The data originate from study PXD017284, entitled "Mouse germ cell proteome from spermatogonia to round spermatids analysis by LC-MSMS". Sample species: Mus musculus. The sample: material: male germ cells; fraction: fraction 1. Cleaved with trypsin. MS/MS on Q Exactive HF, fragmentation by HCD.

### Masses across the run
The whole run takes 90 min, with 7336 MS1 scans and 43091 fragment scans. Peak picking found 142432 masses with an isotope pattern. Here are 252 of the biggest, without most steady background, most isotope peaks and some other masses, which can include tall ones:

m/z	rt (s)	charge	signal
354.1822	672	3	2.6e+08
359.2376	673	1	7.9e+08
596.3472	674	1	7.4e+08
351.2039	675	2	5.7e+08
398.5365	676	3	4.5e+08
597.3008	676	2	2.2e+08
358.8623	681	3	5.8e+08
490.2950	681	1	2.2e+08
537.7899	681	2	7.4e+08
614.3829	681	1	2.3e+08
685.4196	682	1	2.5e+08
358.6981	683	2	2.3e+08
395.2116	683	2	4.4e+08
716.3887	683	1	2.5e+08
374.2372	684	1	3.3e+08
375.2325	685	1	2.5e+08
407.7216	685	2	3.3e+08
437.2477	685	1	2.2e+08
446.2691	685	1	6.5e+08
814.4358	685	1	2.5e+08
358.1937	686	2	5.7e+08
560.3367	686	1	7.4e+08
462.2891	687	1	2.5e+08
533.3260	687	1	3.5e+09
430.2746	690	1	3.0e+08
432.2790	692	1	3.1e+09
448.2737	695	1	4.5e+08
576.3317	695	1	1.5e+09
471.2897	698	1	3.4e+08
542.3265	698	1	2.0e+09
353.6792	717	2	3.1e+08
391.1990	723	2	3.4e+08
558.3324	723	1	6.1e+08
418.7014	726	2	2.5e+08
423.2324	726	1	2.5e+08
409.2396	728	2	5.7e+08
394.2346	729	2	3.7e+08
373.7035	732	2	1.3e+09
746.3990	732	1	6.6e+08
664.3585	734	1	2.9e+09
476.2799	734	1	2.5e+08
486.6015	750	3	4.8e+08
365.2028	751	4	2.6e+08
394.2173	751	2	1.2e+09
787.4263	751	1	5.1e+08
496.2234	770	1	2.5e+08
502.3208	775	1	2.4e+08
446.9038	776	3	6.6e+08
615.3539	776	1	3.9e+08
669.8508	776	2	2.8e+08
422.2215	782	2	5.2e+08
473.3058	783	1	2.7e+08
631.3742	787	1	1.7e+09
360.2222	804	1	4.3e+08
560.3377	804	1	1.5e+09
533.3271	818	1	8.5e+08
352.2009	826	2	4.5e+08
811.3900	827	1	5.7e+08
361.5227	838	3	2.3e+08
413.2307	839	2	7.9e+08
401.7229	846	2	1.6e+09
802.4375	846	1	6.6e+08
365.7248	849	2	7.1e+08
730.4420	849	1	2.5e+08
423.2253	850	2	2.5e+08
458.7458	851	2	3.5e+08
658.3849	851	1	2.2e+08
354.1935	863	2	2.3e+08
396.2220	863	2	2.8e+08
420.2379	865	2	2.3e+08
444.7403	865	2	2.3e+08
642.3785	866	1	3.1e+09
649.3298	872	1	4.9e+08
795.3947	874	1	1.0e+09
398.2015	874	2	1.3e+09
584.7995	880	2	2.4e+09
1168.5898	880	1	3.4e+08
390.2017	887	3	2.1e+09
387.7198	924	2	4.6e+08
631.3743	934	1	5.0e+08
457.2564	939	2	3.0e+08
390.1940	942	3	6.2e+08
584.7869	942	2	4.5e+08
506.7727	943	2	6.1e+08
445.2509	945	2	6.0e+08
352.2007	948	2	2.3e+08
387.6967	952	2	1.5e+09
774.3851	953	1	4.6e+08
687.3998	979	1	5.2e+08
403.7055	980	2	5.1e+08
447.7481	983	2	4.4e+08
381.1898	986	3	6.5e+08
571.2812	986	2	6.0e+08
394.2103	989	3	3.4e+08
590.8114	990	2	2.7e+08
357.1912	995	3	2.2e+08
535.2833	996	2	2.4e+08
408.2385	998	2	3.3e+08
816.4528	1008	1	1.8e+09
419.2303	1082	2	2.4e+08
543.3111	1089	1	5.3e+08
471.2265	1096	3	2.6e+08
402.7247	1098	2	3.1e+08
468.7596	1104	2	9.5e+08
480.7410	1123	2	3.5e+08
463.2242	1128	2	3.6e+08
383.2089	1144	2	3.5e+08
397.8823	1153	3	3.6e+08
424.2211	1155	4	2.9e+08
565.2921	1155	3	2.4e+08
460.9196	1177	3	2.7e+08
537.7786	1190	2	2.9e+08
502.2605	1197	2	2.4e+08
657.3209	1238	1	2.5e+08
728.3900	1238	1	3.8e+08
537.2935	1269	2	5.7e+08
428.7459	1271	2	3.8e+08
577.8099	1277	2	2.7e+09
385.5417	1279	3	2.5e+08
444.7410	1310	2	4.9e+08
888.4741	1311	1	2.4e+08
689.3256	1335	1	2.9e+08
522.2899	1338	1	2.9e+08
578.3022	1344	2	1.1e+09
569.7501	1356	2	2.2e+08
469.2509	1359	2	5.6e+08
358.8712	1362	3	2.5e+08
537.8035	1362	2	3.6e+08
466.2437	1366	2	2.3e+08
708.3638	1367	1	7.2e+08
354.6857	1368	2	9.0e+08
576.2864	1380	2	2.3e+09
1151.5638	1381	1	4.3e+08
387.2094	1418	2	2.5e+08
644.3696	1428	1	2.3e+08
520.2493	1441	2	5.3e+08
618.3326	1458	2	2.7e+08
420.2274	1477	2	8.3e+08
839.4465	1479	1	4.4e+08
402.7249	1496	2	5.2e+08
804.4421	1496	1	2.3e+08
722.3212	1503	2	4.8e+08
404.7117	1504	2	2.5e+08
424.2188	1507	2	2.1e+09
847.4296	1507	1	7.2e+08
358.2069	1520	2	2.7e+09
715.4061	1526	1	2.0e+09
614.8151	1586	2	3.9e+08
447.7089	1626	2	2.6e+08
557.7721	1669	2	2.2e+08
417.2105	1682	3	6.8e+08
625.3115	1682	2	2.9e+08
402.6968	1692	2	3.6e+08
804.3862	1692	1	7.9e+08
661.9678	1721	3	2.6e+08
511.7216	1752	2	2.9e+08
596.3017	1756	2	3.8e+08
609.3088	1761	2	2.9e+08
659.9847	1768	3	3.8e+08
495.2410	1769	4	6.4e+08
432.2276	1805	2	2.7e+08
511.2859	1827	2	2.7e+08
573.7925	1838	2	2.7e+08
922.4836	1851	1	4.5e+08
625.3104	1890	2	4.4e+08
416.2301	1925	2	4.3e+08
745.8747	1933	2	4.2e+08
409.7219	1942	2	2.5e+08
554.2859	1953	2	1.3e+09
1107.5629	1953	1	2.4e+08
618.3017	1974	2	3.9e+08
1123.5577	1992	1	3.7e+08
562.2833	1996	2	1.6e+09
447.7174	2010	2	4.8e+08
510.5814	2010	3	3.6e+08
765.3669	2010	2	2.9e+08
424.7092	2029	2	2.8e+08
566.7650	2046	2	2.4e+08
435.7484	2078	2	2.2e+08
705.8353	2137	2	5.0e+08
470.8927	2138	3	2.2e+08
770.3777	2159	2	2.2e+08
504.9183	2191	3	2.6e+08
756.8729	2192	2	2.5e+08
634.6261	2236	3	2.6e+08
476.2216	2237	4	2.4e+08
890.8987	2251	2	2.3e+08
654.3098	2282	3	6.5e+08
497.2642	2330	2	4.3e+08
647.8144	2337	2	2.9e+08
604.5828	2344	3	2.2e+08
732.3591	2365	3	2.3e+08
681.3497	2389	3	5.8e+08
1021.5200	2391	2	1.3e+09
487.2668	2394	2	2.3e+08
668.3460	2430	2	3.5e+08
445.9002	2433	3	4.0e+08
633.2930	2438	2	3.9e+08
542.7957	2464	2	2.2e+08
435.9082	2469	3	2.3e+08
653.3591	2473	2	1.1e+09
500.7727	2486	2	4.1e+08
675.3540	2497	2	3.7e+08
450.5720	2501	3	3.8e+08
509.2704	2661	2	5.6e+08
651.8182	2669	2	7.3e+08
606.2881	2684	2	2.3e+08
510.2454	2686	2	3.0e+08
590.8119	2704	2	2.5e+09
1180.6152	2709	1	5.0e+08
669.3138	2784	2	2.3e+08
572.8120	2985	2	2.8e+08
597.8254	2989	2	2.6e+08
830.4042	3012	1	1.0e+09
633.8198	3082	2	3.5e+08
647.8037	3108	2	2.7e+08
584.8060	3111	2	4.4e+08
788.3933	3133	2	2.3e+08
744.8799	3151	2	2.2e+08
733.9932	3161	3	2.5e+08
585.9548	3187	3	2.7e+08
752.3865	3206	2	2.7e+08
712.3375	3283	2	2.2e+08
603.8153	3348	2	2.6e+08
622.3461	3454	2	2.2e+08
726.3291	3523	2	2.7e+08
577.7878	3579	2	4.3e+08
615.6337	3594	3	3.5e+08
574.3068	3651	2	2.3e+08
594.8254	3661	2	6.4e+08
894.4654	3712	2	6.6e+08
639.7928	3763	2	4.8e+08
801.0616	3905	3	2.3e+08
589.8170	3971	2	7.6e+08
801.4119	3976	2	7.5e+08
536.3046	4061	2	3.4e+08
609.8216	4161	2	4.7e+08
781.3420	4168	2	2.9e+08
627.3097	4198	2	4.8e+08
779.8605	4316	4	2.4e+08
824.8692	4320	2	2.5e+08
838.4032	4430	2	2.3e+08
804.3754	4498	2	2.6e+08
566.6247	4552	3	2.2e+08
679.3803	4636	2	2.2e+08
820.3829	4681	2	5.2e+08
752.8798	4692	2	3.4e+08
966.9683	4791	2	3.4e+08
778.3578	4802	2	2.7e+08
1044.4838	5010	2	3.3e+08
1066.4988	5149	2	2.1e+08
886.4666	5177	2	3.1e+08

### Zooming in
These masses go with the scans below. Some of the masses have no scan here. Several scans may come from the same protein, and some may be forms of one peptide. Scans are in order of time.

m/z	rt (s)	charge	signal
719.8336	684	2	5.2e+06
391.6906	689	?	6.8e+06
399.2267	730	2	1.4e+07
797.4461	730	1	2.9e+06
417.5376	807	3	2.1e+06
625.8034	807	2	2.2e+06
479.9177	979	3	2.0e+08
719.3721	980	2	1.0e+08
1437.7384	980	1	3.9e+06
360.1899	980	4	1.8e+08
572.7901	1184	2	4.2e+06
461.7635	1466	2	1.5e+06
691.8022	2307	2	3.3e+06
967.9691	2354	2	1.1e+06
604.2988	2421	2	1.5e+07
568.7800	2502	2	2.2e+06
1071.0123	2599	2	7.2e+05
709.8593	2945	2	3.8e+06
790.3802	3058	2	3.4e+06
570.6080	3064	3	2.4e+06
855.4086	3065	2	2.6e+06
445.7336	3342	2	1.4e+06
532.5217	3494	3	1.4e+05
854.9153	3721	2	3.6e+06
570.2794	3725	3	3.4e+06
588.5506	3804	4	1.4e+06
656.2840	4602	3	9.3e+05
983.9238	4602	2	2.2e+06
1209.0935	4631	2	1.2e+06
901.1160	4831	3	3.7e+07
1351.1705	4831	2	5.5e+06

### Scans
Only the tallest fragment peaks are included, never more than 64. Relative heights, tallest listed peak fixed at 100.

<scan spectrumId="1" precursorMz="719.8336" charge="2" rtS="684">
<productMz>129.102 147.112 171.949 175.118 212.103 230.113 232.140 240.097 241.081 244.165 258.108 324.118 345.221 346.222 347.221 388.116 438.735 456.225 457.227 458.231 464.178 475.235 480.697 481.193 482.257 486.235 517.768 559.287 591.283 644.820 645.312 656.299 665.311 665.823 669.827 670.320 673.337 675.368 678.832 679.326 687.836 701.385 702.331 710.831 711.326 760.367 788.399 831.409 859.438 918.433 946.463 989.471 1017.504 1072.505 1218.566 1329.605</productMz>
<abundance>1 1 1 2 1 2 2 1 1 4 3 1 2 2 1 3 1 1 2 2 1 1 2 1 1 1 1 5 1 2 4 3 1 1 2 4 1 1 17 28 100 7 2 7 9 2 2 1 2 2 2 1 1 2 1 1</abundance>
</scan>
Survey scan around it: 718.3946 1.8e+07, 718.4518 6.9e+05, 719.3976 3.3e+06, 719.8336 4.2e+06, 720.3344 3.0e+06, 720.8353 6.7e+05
Rank 1: QEM[Oxidation]ASASSSQR[Dimethyl]GR, probability 50%
From: Heterogeneous nuclear ribonucleoprotein A1 (Hnrnpa1, P49312), if the peptide is right
Interpreted peaks: 175.118 y1 | 232.140 y2 | 438.735 y8²⁺ | 517.768 y10²⁺ | 591.283 y11²⁺ | 258.108 b2 | 788.399 y7-NH3 | 859.438 y8-NH3 | 946.463 y9-NH3 | 1017.504 y10-NH3 | 559.287 y11-CH4SO²⁺ | 240.097 b2-H2O | 241.081 b2-NH3 | 388.116 b3-NH3 | 230.113 a2 | 687.836 prec-CH4SO²⁺ | 710.831 prec-H2O²⁺ | 711.326 prec-NH3²⁺

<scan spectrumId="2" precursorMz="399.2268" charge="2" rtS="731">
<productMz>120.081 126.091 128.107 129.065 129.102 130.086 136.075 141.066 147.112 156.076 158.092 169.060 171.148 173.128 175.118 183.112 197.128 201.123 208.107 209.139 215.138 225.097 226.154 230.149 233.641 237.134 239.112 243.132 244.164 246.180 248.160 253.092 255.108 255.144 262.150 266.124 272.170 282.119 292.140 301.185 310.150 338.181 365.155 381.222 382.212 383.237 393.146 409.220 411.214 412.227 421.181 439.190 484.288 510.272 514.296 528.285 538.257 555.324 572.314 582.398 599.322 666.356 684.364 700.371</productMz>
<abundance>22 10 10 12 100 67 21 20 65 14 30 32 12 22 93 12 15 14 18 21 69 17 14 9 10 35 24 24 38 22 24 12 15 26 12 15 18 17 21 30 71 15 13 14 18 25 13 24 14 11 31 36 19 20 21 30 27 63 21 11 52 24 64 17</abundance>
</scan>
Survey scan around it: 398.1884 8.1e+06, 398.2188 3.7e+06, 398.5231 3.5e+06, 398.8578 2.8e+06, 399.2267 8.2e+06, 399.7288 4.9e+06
Rank 1: IEATHVK, probability 99%
From: Poly(A) polymerase gamma (Papolg, Q6PCL9)
Interpreted peaks: 147.112 y1 | 246.180 y2 | 383.237 y3 | 484.288 y4 | 555.324 y5 | 684.364 y6 | 243.132 b2 | 129.102 y1-H2O | 130.086 y1-NH3 | 233.641 y4-H2O²⁺ | 666.356 y6-H2O | 215.138 a2 | 292.140 internal ATH-H2O | 310.150 internal ATH | 338.181 internal THV | 409.220 internal ATHV | 439.190 internal EATH

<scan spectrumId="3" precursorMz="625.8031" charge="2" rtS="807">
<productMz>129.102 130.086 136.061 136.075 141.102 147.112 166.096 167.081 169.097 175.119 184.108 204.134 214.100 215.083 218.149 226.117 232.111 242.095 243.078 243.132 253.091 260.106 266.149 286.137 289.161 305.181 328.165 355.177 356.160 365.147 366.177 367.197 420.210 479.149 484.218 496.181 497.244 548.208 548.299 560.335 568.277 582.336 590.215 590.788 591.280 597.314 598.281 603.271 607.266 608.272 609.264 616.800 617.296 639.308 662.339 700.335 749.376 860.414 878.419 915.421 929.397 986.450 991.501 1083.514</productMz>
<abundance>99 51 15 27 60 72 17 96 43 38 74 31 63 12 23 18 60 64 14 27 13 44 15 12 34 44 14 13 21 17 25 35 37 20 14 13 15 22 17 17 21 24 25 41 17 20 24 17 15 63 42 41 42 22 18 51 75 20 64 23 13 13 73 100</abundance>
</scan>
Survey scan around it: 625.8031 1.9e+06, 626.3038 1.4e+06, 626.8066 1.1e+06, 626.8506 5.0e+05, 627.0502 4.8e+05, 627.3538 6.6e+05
Rank 1: QMLESNKDSAK, probability 99%
From: AP-3 complex subunit beta-1 (Ap3b1, Q9Z1T1)
Interpreted peaks: 147.112 y1 | 218.149 y2 | 305.181 y3 | 420.210 y4 | 548.299 y5 | 662.339 y6 | 749.376 y7 | 878.419 y8 | 991.501 y9 | 260.106 b2 | 129.102 y1-H2O | 130.086 y1-NH3 | 860.414 y8-H2O | 242.095 b2-H2O | 243.078 b2-NH3 | 355.177 b3-H2O | 356.160 b3-NH3 | 484.218 b4-H2O | 929.397 b8-NH3 | 232.111 a2 | 616.800 prec-H2O²⁺ | 617.296 prec-NH3²⁺

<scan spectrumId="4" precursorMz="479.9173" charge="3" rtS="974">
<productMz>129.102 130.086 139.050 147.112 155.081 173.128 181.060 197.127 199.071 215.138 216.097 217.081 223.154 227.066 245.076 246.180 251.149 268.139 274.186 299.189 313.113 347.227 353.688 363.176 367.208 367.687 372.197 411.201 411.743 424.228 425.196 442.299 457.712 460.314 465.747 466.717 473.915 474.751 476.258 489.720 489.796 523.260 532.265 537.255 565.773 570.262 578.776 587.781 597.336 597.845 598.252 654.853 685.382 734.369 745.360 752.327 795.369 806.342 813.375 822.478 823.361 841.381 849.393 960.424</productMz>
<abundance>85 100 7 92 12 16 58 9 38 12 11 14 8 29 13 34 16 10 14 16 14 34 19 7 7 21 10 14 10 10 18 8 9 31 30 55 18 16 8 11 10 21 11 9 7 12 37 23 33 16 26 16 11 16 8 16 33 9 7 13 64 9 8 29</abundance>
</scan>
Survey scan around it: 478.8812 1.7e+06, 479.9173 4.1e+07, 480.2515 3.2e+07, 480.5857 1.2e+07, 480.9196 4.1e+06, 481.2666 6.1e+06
Rank 1: EDSQRPGAHLTVK, probability 99%
From: Heterogeneous nuclear ribonucleoprotein A1 (Hnrnpa1, P49312)
Interpreted peaks: 147.112 y1 | 246.180 y2 | 347.227 y3 | 460.314 y4 | 299.189 y5²⁺ | 822.478 y8 | 411.743 y8²⁺ | 489.796 y9²⁺ | 597.336 y11²⁺ | 654.853 y12²⁺ | 245.076 b2 | 841.381 b8 | 489.720 b9²⁺ | 129.102 y1-H2O | 130.086 y1-NH3 | 442.299 y4-H2O | 227.066 b2-H2O | 598.252 b5-H2O | 752.327 b7-H2O | 823.361 b8-H2O | 960.424 b9-H2O | 537.255 b10-H2O²⁺ | 587.781 b11-H2O²⁺ | 217.081 a2 | 473.915 prec-H2O³⁺ | 155.081 internal PG | 197.127 internal LT-H2O | 215.138 internal LT | 216.097 internal SQ | 223.154 internal HL-CO | 251.149 internal HL | 363.176 internal PGAH | 372.197 internal SQR | 476.258 internal PGAHL

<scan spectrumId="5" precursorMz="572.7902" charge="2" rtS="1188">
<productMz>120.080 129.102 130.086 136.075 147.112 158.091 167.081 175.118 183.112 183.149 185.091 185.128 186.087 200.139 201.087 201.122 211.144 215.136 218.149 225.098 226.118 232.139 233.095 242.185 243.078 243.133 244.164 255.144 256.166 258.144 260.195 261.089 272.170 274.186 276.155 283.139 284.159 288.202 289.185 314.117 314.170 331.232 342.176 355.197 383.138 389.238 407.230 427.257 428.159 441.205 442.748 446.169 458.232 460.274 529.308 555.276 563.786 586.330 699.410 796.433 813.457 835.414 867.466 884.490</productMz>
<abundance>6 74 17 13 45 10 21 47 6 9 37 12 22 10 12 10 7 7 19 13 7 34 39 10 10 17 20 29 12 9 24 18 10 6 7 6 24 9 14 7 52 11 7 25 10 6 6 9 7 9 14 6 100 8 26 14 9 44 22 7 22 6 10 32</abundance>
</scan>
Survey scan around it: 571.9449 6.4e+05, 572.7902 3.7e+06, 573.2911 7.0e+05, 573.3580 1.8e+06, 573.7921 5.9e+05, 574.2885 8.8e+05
Rank 1: EMANLKPEGR, probability 99%
From: Rab3 GTPase-activating protein catalytic subunit (Rab3gap1, Q80UJ7)
Interpreted peaks: 175.118 y1 | 232.139 y2 | 458.232 y4 | 586.330 y5 | 699.410 y6 | 813.457 y7 | 407.230 y7²⁺ | 884.490 y8 | 442.748 y8²⁺ | 261.089 b2 | 446.169 b4 | 158.091 y1-NH3 | 441.205 y4-NH3 | 796.433 y7-NH3 | 867.466 y8-NH3 | 243.078 b2-H2O | 314.117 b3-H2O | 428.159 b4-H2O | 233.095 a2 | 563.786 prec-H2O²⁺ | 355.197 internal KPE

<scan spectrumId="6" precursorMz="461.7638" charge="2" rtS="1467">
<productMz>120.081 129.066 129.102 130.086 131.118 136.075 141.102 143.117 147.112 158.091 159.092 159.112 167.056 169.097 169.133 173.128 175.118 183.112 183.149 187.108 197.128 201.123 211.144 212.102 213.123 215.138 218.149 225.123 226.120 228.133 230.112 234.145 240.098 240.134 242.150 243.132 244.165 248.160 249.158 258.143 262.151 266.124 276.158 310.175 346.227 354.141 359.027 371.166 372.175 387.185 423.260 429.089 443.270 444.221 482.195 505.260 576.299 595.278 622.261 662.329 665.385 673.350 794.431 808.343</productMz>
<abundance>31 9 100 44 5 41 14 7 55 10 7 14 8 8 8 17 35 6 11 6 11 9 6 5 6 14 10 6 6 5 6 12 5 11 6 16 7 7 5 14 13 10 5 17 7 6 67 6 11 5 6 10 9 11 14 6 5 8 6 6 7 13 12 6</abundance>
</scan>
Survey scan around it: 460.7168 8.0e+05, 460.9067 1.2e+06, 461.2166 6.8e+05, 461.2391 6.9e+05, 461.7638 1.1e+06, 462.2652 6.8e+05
Rank 1: KELELYK, probability 99%
From: Girdin (Ccdc88a, Q5SNZ0) (or a close relative)
Interpreted peaks: 147.112 y1 | 310.175 y2 | 423.260 y3 | 665.385 y5 | 794.431 y6 | 258.143 b2 | 129.102 y1-H2O | 130.086 y1-NH3 | 240.134 b2-H2O | 372.175 internal ELE | 136.075 imm. Y

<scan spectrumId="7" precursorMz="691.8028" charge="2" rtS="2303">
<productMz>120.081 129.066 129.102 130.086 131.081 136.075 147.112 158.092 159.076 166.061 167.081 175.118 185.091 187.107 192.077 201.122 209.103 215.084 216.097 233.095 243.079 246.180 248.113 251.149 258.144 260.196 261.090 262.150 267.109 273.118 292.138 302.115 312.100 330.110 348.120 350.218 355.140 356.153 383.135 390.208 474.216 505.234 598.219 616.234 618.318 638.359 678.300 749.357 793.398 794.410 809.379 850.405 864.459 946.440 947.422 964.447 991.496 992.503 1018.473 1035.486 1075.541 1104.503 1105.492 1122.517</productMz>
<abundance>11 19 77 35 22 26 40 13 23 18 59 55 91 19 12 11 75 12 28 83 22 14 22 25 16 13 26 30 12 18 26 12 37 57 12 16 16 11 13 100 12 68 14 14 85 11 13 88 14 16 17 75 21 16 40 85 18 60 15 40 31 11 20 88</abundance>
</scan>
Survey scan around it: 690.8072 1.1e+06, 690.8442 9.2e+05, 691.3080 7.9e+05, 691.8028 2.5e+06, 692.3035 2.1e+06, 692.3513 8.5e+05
Rank 1: EMSANTMLDSQR, probability 99%
From: Poly(A) polymerase gamma (Papolg, Q6PCL9)
Interpreted peaks: 175.118 y1 | 390.208 y3 | 505.234 y4 | 618.318 y5 | 749.357 y6 | 850.405 y7 | 964.447 y8 | 1035.486 y9 | 1122.517 y10 | 261.090 b2 | 348.120 b3 | 158.092 y1-NH3 | 946.440 y8-H2O | 947.422 y8-NH3 | 474.216 y8-NH3²⁺ | 1104.503 y10-H2O | 1105.492 y10-NH3 | 243.079 b2-H2O | 330.110 b3-H2O | 616.234 b6-H2O | 233.095 a2 | 131.081 internal SA-CO | 159.076 internal SA | 216.097 internal NT | 273.118 internal SAN

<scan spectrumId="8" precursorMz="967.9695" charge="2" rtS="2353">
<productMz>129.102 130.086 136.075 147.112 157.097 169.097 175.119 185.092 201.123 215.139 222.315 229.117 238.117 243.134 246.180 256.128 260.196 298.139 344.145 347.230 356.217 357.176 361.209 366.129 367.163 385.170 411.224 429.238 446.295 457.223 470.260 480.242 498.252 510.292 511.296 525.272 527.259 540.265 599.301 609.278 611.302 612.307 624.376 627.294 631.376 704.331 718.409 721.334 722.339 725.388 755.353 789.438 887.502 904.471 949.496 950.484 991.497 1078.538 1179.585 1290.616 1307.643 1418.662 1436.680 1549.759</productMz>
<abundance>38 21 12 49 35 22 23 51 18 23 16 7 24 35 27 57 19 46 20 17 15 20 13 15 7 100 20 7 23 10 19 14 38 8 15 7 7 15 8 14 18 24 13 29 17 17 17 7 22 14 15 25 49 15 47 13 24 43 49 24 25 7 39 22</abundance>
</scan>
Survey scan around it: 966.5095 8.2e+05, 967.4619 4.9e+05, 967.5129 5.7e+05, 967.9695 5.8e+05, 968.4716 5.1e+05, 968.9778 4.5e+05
Rank 1: SPAELEQTSSDASGQSVIK selected as M+1, probability 99%
From: TNFAIP3-interacting protein 2 (Tnip2, Q99JG7)
Interpreted peaks: 147.112 y1 | 260.196 y2 | 446.295 y4 | 631.376 y6 | 718.409 y7 | 789.438 y8 | 904.471 y9 | 991.497 y10 | 1078.538 y11 | 1179.585 y12 | 1307.643 y13 | 1436.680 y14 | 1549.759 y15 | 185.092 b2 | 256.128 b3 | 385.170 b4 | 498.252 b5 | 627.294 b6 | 755.353 b7 | 129.102 y1-H2O | 130.086 y1-NH3 | 1290.616 y13-NH3 | 1418.662 y14-H2O | 238.117 b3-H2O | 367.163 b4-H2O | 480.242 b5-H2O | 609.278 b6-H2O | 157.097 a2 | 357.176 a4 | 470.260 a5 | 599.301 a6 | 169.097 internal PA | 215.139 internal EL-CO | 243.134 internal EL | 298.139 internal PAE | 411.224 internal PAEL | 540.265 internal PAELE

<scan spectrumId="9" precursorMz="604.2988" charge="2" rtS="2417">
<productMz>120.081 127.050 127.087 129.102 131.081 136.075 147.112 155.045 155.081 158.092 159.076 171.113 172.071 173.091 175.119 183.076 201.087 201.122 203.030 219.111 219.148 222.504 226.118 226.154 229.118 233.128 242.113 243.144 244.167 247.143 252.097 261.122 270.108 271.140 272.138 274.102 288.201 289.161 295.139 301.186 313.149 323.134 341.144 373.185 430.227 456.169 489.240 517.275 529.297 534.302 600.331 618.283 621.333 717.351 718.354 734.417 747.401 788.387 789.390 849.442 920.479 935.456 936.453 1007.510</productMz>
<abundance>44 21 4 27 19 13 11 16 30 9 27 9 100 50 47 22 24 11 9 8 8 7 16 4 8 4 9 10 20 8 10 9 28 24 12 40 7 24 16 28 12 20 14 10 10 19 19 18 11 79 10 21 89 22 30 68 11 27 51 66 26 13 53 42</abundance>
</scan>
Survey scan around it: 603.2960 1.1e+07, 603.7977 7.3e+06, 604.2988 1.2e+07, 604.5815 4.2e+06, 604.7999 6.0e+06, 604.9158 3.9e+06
Rank 1: EASADLSPYVR, probability 99%
From: AP-3 complex subunit beta-1 (Ap3b1, Q9Z1T1)
Interpreted peaks: 175.119 y1 | 534.302 y4 | 621.333 y5 | 734.417 y6 | 849.442 y7 | 920.479 y8 | 1007.510 y9 | 201.087 b2 | 158.092 y1-NH3 | 517.275 y4-NH3 | 183.076 b2-H2O | 270.108 b3-H2O | 341.144 b4-H2O | 456.169 b5-H2O | 173.091 a2 | 131.081 internal AS-CO | 159.076 internal AS | 201.122 internal LS | 229.118 internal DL | 233.128 internal PY-CO | 261.122 internal PY | 274.102 internal SAD | 136.075 imm. Y

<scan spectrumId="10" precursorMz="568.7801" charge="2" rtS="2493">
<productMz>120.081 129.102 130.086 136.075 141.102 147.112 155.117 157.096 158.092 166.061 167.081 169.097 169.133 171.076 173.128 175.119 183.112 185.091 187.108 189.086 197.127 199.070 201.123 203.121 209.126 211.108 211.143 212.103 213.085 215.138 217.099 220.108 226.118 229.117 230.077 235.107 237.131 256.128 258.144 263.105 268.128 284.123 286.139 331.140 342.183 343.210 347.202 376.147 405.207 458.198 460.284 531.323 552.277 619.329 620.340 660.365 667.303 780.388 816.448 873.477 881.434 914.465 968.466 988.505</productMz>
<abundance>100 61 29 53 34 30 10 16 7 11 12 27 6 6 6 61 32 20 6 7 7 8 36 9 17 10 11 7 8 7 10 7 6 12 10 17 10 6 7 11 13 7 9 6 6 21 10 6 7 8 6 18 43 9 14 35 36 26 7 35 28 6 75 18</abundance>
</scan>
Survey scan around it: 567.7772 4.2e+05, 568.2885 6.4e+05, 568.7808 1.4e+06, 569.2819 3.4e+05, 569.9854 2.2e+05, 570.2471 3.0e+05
Rank 1: APSTLDFTER, probability 99%
From: Synaptojanin-1 (Synj1, Q8CHC4)
Interpreted peaks: 175.119 y1 | 405.207 y3 | 552.277 y4 | 667.303 y5 | 780.388 y6 | 881.434 y7 | 968.466 y8 | 169.097 b2 | 256.128 b3 | 158.092 y1-NH3 | 141.102 a2 | 268.128 internal PST-H2O | 286.139 internal PST | 120.081 imm. F

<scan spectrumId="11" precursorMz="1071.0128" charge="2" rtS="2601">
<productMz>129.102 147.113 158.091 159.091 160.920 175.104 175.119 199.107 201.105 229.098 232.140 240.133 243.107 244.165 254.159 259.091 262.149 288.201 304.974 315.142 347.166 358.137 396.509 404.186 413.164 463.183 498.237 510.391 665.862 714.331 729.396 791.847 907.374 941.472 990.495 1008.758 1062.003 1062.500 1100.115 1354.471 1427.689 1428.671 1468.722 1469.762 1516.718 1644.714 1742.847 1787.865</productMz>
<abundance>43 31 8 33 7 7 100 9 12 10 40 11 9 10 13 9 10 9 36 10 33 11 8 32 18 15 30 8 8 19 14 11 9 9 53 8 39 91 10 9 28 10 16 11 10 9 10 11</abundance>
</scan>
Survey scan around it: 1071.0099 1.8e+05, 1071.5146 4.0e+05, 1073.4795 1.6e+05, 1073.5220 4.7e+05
Rank 1: unidentified

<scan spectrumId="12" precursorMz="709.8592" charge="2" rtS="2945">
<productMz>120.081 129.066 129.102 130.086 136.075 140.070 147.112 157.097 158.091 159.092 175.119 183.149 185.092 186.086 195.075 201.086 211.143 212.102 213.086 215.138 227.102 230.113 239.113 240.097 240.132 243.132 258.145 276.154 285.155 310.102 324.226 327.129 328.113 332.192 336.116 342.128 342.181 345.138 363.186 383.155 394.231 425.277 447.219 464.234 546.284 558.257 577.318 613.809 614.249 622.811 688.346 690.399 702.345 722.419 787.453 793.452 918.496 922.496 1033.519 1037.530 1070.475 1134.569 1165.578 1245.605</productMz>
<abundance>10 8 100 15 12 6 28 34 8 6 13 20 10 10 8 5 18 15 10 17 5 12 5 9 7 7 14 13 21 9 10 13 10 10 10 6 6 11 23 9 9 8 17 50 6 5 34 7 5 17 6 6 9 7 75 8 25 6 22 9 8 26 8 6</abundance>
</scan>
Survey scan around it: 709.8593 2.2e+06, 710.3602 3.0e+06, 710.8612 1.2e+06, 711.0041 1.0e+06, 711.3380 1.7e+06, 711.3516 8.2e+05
Rank 1: GVQTDMPIITSEK, probability 99%
From: tRNA-splicing endonuclease subunit Sen2 (Tsen2, Q6P7W5)
Interpreted peaks: 147.112 y1 | 276.154 y2 | 363.186 y3 | 464.234 y4 | 577.318 y5 | 690.399 y6 | 787.453 y7 | 394.231 y7²⁺ | 918.496 y8 | 1033.519 y9 | 1134.569 y10 | 157.097 b2 | 285.155 b3 | 130.086 y1-NH3 | 258.145 y2-H2O | 1245.605 y11-NH3 | 622.811 y11-H2O²⁺ | 129.102 a2 | 183.149 internal PI-CO | 211.143 internal PI | 212.102 internal QT-H2O | 215.138 internal IT | 230.113 internal QT | 324.226 internal PII | 327.129 internal QTD-H2O | 342.181 internal MPI | 345.138 internal QTD | 425.277 internal PIIT

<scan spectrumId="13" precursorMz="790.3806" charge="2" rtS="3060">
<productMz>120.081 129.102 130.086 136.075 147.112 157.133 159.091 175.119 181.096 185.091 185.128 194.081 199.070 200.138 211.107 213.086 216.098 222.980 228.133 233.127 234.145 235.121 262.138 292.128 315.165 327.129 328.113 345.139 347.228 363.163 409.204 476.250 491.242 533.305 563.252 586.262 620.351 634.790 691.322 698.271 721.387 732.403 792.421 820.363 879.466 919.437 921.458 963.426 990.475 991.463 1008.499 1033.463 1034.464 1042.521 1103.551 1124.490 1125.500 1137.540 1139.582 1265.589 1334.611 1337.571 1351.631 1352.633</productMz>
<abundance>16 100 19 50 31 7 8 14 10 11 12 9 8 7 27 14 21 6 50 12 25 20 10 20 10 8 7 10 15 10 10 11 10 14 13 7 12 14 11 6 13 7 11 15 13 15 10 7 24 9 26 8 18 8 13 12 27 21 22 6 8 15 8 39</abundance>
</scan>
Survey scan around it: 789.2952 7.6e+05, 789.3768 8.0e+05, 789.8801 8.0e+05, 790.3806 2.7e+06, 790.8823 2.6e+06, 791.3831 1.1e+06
Rank 1: VQSQESEATSWLSK, probability 99%
From: Synaptojanin-1 (Synj1, Q8CHC4)
Interpreted peaks: 147.112 y1 | 234.145 y2 | 347.228 y3 | 533.305 y4 | 721.387 y6 | 792.421 y7 | 921.458 y8 | 1008.499 y9 | 1137.540 y10 | 1265.589 y11 | 1352.633 y12 | 228.133 b2 | 315.165 b3 | 129.102 y1-H2O | 130.086 y1-NH3 | 991.463 y9-NH3 | 1334.611 y12-H2O | 211.107 b2-NH3 | 200.138 a2 | 327.129 internal SQE-H2O | 345.139 internal SQE | 159.091 imm. W

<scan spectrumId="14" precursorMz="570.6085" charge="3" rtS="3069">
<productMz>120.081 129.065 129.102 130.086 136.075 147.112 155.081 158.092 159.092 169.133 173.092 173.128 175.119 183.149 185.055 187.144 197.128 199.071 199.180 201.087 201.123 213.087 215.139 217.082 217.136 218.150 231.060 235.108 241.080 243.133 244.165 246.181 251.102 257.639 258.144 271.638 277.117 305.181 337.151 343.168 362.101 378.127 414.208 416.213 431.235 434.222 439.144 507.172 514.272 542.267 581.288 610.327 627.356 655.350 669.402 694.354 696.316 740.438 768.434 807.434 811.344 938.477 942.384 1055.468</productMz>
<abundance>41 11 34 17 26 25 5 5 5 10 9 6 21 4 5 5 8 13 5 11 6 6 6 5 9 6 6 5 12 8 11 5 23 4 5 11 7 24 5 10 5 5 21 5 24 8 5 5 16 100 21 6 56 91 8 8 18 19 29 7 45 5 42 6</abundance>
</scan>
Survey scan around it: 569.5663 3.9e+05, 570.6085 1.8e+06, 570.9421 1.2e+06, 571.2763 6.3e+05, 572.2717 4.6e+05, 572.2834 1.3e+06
Rank 1: RGEAQLLMN[Deamidated]DFESAK, probability 99%
From: Peptidyl-prolyl cis-trans isomerase FKBP5 (Fkbp5, Q64378)
Interpreted peaks: 147.112 y1 | 218.150 y2 | 305.181 y3 | 434.222 y4 | 581.288 y5 | 696.316 y6 | 811.344 y7 | 942.384 y8 | 1055.468 y9 | 343.168 b3 | 414.208 b4 | 542.267 b5 | 271.638 b5²⁺ | 655.350 b6 | 768.434 b7 | 129.102 y1-H2O | 130.086 y1-NH3 | 201.123 y2-NH3 | 416.213 y4-H2O | 514.272 a5 | 627.356 a6 | 740.438 a7 | 173.092 internal EA-CO | 199.071 internal ES-H2O | 201.087 internal EA | 217.082 internal ES | 231.060 internal N[Deamidated]D | 277.117 internal FE | 362.101 internal MN[Deamidated]D | 378.127 internal N[Deamidated]DF | 507.172 internal N[Deamidated]DFE | 120.081 imm. F

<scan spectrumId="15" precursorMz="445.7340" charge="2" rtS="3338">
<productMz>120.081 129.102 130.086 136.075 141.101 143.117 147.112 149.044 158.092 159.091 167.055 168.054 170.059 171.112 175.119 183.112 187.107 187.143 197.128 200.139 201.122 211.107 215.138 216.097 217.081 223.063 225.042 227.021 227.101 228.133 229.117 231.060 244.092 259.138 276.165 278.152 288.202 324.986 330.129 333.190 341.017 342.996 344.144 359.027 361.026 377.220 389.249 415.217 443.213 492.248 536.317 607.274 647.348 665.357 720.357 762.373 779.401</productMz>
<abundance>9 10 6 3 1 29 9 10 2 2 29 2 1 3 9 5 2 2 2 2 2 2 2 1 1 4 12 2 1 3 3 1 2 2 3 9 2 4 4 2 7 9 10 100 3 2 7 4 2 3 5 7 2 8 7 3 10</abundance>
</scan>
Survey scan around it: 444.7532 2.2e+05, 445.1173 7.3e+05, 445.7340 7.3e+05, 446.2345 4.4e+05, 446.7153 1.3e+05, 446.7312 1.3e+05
Rank 1: GIIDDVMK, probability 99%
From: Centrosomal protein of 76 kDa (Cep76, Q0VEJ0)
Interpreted peaks: 147.112 y1 | 278.152 y2 | 377.220 y3 | 492.248 y4 | 607.274 y5 | 720.357 y6 | 171.112 b2 | 129.102 y1-H2O | 130.086 y1-NH3 | 143.117 a2

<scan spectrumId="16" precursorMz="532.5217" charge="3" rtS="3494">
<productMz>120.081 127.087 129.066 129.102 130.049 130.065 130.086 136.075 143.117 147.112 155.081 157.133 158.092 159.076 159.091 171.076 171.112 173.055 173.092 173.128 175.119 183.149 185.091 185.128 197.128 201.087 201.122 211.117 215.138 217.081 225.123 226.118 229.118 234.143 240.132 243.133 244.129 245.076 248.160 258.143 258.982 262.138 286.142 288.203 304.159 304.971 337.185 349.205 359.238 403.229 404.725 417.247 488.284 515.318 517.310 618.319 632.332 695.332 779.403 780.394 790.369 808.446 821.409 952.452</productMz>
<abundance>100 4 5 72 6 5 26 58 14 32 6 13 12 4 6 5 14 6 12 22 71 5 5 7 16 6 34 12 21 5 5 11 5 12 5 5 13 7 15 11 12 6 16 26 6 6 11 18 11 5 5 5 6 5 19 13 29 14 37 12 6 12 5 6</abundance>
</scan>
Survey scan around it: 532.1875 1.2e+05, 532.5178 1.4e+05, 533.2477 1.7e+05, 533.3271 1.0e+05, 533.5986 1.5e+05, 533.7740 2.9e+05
Rank 1: not identified

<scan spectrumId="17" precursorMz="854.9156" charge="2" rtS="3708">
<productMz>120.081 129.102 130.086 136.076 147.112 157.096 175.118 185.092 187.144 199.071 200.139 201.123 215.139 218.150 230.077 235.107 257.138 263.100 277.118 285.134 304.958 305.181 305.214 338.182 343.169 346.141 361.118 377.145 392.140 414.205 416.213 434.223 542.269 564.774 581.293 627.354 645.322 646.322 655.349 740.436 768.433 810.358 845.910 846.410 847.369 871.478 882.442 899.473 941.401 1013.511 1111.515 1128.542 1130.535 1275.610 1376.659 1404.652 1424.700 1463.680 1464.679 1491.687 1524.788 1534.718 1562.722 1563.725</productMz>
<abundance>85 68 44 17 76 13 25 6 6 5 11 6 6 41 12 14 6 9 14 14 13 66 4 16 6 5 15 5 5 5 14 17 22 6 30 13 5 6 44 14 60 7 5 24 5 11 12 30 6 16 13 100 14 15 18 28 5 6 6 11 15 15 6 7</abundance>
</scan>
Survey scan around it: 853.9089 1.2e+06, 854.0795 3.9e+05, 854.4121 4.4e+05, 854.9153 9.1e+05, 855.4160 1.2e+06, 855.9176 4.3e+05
Compared with scan 14, this peptide measures about 0.99 Da lighter. Recurring here: that scan's b5, b6, b7, y1, y2, y3, y4 and y5. Shifted by that mass: scan 14's y7 to 810.358, y8 to 941.401.
Rank 1: RGEAQLLMNDFESAK, probability 99%
From: Peptidyl-prolyl cis-trans isomerase FKBP5 (Fkbp5, Q64378)
Interpreted peaks: 147.112 y1 | 218.150 y2 | 305.181 y3 | 434.223 y4 | 581.293 y5 | 810.358 y7 | 941.401 y8 | 343.169 b3 | 414.205 b4 | 542.269 b5 | 655.349 b6 | 768.433 b7 | 899.473 b8 | 1013.511 b9 | 1128.542 b10 | 564.774 b10²⁺ | 1275.610 b11 | 1404.652 b12 | 1491.687 b13 | 1562.722 b14 | 129.102 y1-H2O | 130.086 y1-NH3 | 200.139 y2-H2O | 201.123 y2-NH3 | 416.213 y4-H2O | 1534.718 y14-H2O | 882.442 b8-NH3 | 1111.515 b10-NH3 | 627.354 a6 | 740.436 a7 | 871.478 a8 | 1376.659 a12 | 1463.680 a13 | 845.910 prec-H2O²⁺ | 846.410 prec-NH3²⁺ | 230.077 internal ND | 235.107 internal DF-CO | 263.100 internal DF | 277.118 internal FE | 361.118 internal MND | 377.145 internal NDF | 392.140 internal DFE | 120.081 imm. F | 1464.679 a13 M+1 | 1563.725 b14 M+1

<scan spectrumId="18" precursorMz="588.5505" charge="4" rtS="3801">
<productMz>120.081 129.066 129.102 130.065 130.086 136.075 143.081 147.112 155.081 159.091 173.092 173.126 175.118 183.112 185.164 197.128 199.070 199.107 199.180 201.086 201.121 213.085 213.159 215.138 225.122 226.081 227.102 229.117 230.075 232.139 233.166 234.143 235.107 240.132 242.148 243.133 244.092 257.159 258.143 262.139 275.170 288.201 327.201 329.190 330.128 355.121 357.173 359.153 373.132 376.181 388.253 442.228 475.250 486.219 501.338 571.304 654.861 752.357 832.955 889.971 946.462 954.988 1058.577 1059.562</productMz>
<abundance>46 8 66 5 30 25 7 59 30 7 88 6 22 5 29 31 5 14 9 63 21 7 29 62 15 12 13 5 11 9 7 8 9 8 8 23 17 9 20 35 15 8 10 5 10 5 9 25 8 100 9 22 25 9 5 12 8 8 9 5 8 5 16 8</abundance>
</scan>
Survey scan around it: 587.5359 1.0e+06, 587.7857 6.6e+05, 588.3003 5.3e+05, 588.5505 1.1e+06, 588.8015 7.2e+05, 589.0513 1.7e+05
Rank 1: AEELENELNHLGKENELLQK selected as M+1, probability 99%
From: Girdin (Ccdc88a, Q5SNZ0)
Interpreted peaks: 147.112 y1 | 275.170 y2 | 388.253 y3 | 501.338 y4 | 1058.577 y9 | 654.861 y11²⁺ | 832.955 y14²⁺ | 889.971 y15²⁺ | 201.086 b2 | 330.128 b3 | 129.102 y1-H2O | 130.086 y1-NH3 | 257.159 y2-H2O | 258.143 y2-NH3 | 173.092 a2 | 355.121 internal ENE-H2O | 357.173 internal LEN | 373.132 internal ENE | 486.219 internal ELEN

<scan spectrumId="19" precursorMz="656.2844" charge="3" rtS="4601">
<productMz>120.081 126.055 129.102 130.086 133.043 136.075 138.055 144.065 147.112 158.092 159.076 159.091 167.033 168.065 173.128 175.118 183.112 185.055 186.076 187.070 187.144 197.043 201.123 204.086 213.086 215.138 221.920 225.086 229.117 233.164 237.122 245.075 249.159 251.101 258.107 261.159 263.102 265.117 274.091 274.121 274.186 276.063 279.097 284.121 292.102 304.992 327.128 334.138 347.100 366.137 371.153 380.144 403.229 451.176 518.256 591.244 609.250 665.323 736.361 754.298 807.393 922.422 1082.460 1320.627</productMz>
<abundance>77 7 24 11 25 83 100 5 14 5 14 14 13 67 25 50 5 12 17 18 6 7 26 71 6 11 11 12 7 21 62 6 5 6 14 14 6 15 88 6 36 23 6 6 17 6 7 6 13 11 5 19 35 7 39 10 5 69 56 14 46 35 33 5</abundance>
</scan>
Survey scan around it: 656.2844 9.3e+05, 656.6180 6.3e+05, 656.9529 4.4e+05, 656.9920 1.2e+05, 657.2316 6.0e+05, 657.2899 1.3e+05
Rank 1: TYDAASYLC[Carbamidomethyl]DAAFDEVR, probability 99%
From: Lamina-associated polypeptide 2, isoforms alpha/zeta (Tmpo, Q61033)
Interpreted peaks: 175.118 y1 | 274.186 y2 | 403.229 y3 | 518.256 y4 | 665.323 y5 | 736.361 y6 | 807.393 y7 | 922.422 y8 | 1082.460 y9 | 265.117 b2 | 380.144 b3 | 451.176 b4 | 609.250 b6 | 158.092 y1-NH3 | 591.244 b6-H2O | 754.298 b7-H2O | 237.122 a2 | 159.076 internal AS | 187.070 internal DA | 201.123 internal EV-CO | 229.117 internal EV | 245.075 internal DE | 251.101 internal SY | 258.107 internal DAA | 263.102 internal FD | 274.121 internal LC[Carbamidomethyl] | 276.063 internal C[Carbamidomethyl]D | 279.097 internal YD | 334.138 internal AFD | 347.100 internal C[Carbamidomethyl]DA | 120.081 imm. F | 133.043 imm. C(cam) | 136.075 imm. Y

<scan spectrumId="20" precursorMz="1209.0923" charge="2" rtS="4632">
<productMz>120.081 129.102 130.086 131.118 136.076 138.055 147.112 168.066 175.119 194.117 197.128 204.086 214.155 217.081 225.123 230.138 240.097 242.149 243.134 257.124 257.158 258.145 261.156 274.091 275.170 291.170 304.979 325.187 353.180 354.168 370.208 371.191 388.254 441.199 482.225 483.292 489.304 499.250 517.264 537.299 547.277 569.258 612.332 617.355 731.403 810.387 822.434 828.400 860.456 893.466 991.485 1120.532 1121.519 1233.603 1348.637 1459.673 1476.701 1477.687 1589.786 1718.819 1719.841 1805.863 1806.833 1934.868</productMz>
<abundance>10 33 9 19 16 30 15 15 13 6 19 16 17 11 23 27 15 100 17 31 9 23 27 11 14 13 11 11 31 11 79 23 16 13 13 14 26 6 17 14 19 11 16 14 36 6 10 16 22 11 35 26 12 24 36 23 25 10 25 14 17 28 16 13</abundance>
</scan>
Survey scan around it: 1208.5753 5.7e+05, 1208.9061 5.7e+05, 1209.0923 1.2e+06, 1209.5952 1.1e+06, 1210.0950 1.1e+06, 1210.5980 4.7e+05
Rank 1: IQQLESELQDLEMENQTLQK, probability 99%
From: Girdin (Ccdc88a, Q5SNZ0)
Interpreted peaks: 147.112 y1 | 275.170 y2 | 388.254 y3 | 489.304 y4 | 617.355 y5 | 731.403 y6 | 860.456 y7 | 991.485 y8 | 1120.532 y9 | 1233.603 y10 | 1348.637 y11 | 1476.701 y12 | 1589.786 y13 | 1718.819 y14 | 1805.863 y15 | 1934.868 y16 | 242.149 b2 | 370.208 b3 | 483.292 b4 | 612.332 b5 | 828.400 b7 | 129.102 y1-H2O | 130.086 y1-NH3 | 258.145 y2-NH3 | 1459.673 y12-NH3 | 225.123 b2-NH3 | 353.180 b3-NH3 | 810.387 b7-H2O | 214.155 a2 | 217.081 internal ES | 243.134 internal LE | 257.124 internal QQ | 371.191 internal QLE | 499.250 internal QQLE

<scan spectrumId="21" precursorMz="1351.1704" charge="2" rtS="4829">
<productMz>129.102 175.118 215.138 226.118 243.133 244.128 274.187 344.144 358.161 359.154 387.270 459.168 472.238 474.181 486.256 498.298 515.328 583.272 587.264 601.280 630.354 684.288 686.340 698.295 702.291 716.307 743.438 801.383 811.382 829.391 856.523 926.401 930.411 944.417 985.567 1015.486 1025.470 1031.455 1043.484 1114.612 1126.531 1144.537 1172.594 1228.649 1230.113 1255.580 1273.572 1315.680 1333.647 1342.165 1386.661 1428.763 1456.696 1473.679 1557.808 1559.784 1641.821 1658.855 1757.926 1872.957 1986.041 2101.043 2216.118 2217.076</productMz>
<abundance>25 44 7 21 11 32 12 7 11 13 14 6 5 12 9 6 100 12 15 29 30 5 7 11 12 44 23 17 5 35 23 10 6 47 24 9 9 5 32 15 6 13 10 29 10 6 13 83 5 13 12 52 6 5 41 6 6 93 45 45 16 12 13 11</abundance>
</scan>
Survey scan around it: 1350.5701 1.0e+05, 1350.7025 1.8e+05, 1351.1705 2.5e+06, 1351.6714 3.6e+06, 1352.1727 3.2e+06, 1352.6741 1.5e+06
Rank 1: LEDKDDLDVTELSNEELLDQLVR, probability 99%
From: Lamina-associated polypeptide 2, isoforms alpha/zeta (Tmpo, Q61033)
Interpreted peaks: 175.118 y1 | 274.187 y2 | 387.270 y3 | 515.328 y4 | 630.354 y5 | 743.438 y6 | 856.523 y7 | 985.567 y8 | 1114.612 y9 | 1228.649 y10 | 1315.680 y11 | 1428.763 y12 | 1557.808 y13 | 1658.855 y14 | 1757.926 y15 | 1872.957 y16 | 1986.041 y17 | 2101.043 y18 | 1172.594 y20²⁺ | 1230.113 y21²⁺ | 243.133 b2 | 358.161 b3 | 486.256 b4 | 601.280 b5 | 716.307 b6 | 829.391 b7 | 944.417 b8 | 1043.484 b9 | 1144.537 b10 | 1273.572 b11 | 1386.661 b12 | 1473.679 b13 | 498.298 y4-NH3 | 1641.821 y14-NH3 | 583.272 b5-H2O | 698.295 b6-H2O | 811.382 b7-H2O | 926.401 b8-H2O | 1025.470 b9-H2O | 1126.531 b10-H2O | 215.138 a2 | 1015.486 a9 | 1342.165 prec-H2O²⁺ | 244.128 internal DK | 344.144 internal DDL | 359.154 internal DKD | 459.168 internal DDLD | 472.238 internal KDDL | 474.181 internal DKDD

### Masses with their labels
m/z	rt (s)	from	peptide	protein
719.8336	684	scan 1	QEM[Oxidation]ASASSSQR[Dimethyl]GR (only a guess)	Hnrnpa1, if the peptide is right
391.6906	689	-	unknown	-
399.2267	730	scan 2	IEATHVK	Papolg
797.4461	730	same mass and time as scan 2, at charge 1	IEATHVK	Papolg
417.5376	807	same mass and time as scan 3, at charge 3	QMLESNKDSAK	Ap3b1
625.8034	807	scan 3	QMLESNKDSAK	Ap3b1
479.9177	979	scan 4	EDSQRPGAHLTVK	Hnrnpa1
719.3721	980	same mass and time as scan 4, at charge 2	EDSQRPGAHLTVK	Hnrnpa1
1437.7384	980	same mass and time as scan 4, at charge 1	EDSQRPGAHLTVK	Hnrnpa1
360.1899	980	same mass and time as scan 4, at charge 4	EDSQRPGAHLTVK	Hnrnpa1
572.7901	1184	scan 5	EMANLKPEGR	Rab3gap1
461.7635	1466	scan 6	KELELYK	Ccdc88a (or a close relative)
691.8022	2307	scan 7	EMSANTMLDSQR	Papolg
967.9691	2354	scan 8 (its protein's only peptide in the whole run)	SPAELEQTSSDASGQSVIK selected as M+1	Tnip2 (rests on one peptide)
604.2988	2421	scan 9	EASADLSPYVR	Ap3b1
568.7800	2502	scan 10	APSTLDFTER	Synj1
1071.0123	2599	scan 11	unknown	-
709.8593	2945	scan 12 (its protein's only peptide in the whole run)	GVQTDMPIITSEK	Tsen2 (rests on one peptide)
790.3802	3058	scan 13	VQSQESEATSWLSK	Synj1
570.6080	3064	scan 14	RGEAQLLMN[Deamidated]DFESAK	Fkbp5
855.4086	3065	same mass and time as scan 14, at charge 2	RGEAQLLMN[Deamidated]DFESAK	Fkbp5
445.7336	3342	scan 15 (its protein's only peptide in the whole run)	GIIDDVMK	Cep76 (rests on one peptide)
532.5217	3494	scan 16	unknown	-
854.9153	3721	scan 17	RGEAQLLMNDFESAK	Fkbp5
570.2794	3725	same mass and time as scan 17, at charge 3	RGEAQLLMNDFESAK	Fkbp5
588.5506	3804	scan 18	AEELENELNHLGKENELLQK selected as M+1	Ccdc88a
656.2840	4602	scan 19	TYDAASYLC[Carbamidomethyl]DAAFDEVR	Tmpo
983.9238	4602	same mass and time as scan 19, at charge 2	TYDAASYLC[Carbamidomethyl]DAAFDEVR	Tmpo
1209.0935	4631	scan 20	IQQLESELQDLEMENQTLQK	Ccdc88a
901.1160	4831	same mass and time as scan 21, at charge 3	LEDKDDLDVTELSNEELLDQLVR	Tmpo
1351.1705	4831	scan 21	LEDKDDLDVTELSNEELLDQLVR	Tmpo

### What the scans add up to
- Scans 2 and 7: 2 peptides of Poly(A) polymerase gamma (Papolg, Q6PCL9). These scans cover residues 3-14 and 482-488 of its 739 residues.
- Scans 3 and 9: 2 peptides of AP-3 complex subunit beta-1 (Ap3b1, Q9Z1T1). These scans cover residues 49-59 and 157-167 of its 1105 residues.
- Scans 6, 18 and 20: 3 peptides of Girdin (Ccdc88a, Q5SNZ0). These scans cover residues 615-621, 627-646 and 779-798 of its 1873 residues. 1 of the peptides could also come from a close relative.
- Scans 10 and 13: 2 peptides of Synaptojanin-1 (Synj1, Q8CHC4). These scans cover residues 1425-1438 and 1565-1574 of its 1574 residues.
- Scans 19 and 21: 2 peptides of Lamina-associated polypeptide 2, isoforms alpha/zeta (Tmpo, Q61033). These scans cover residues 103-125 and 620-636 of its 693 residues.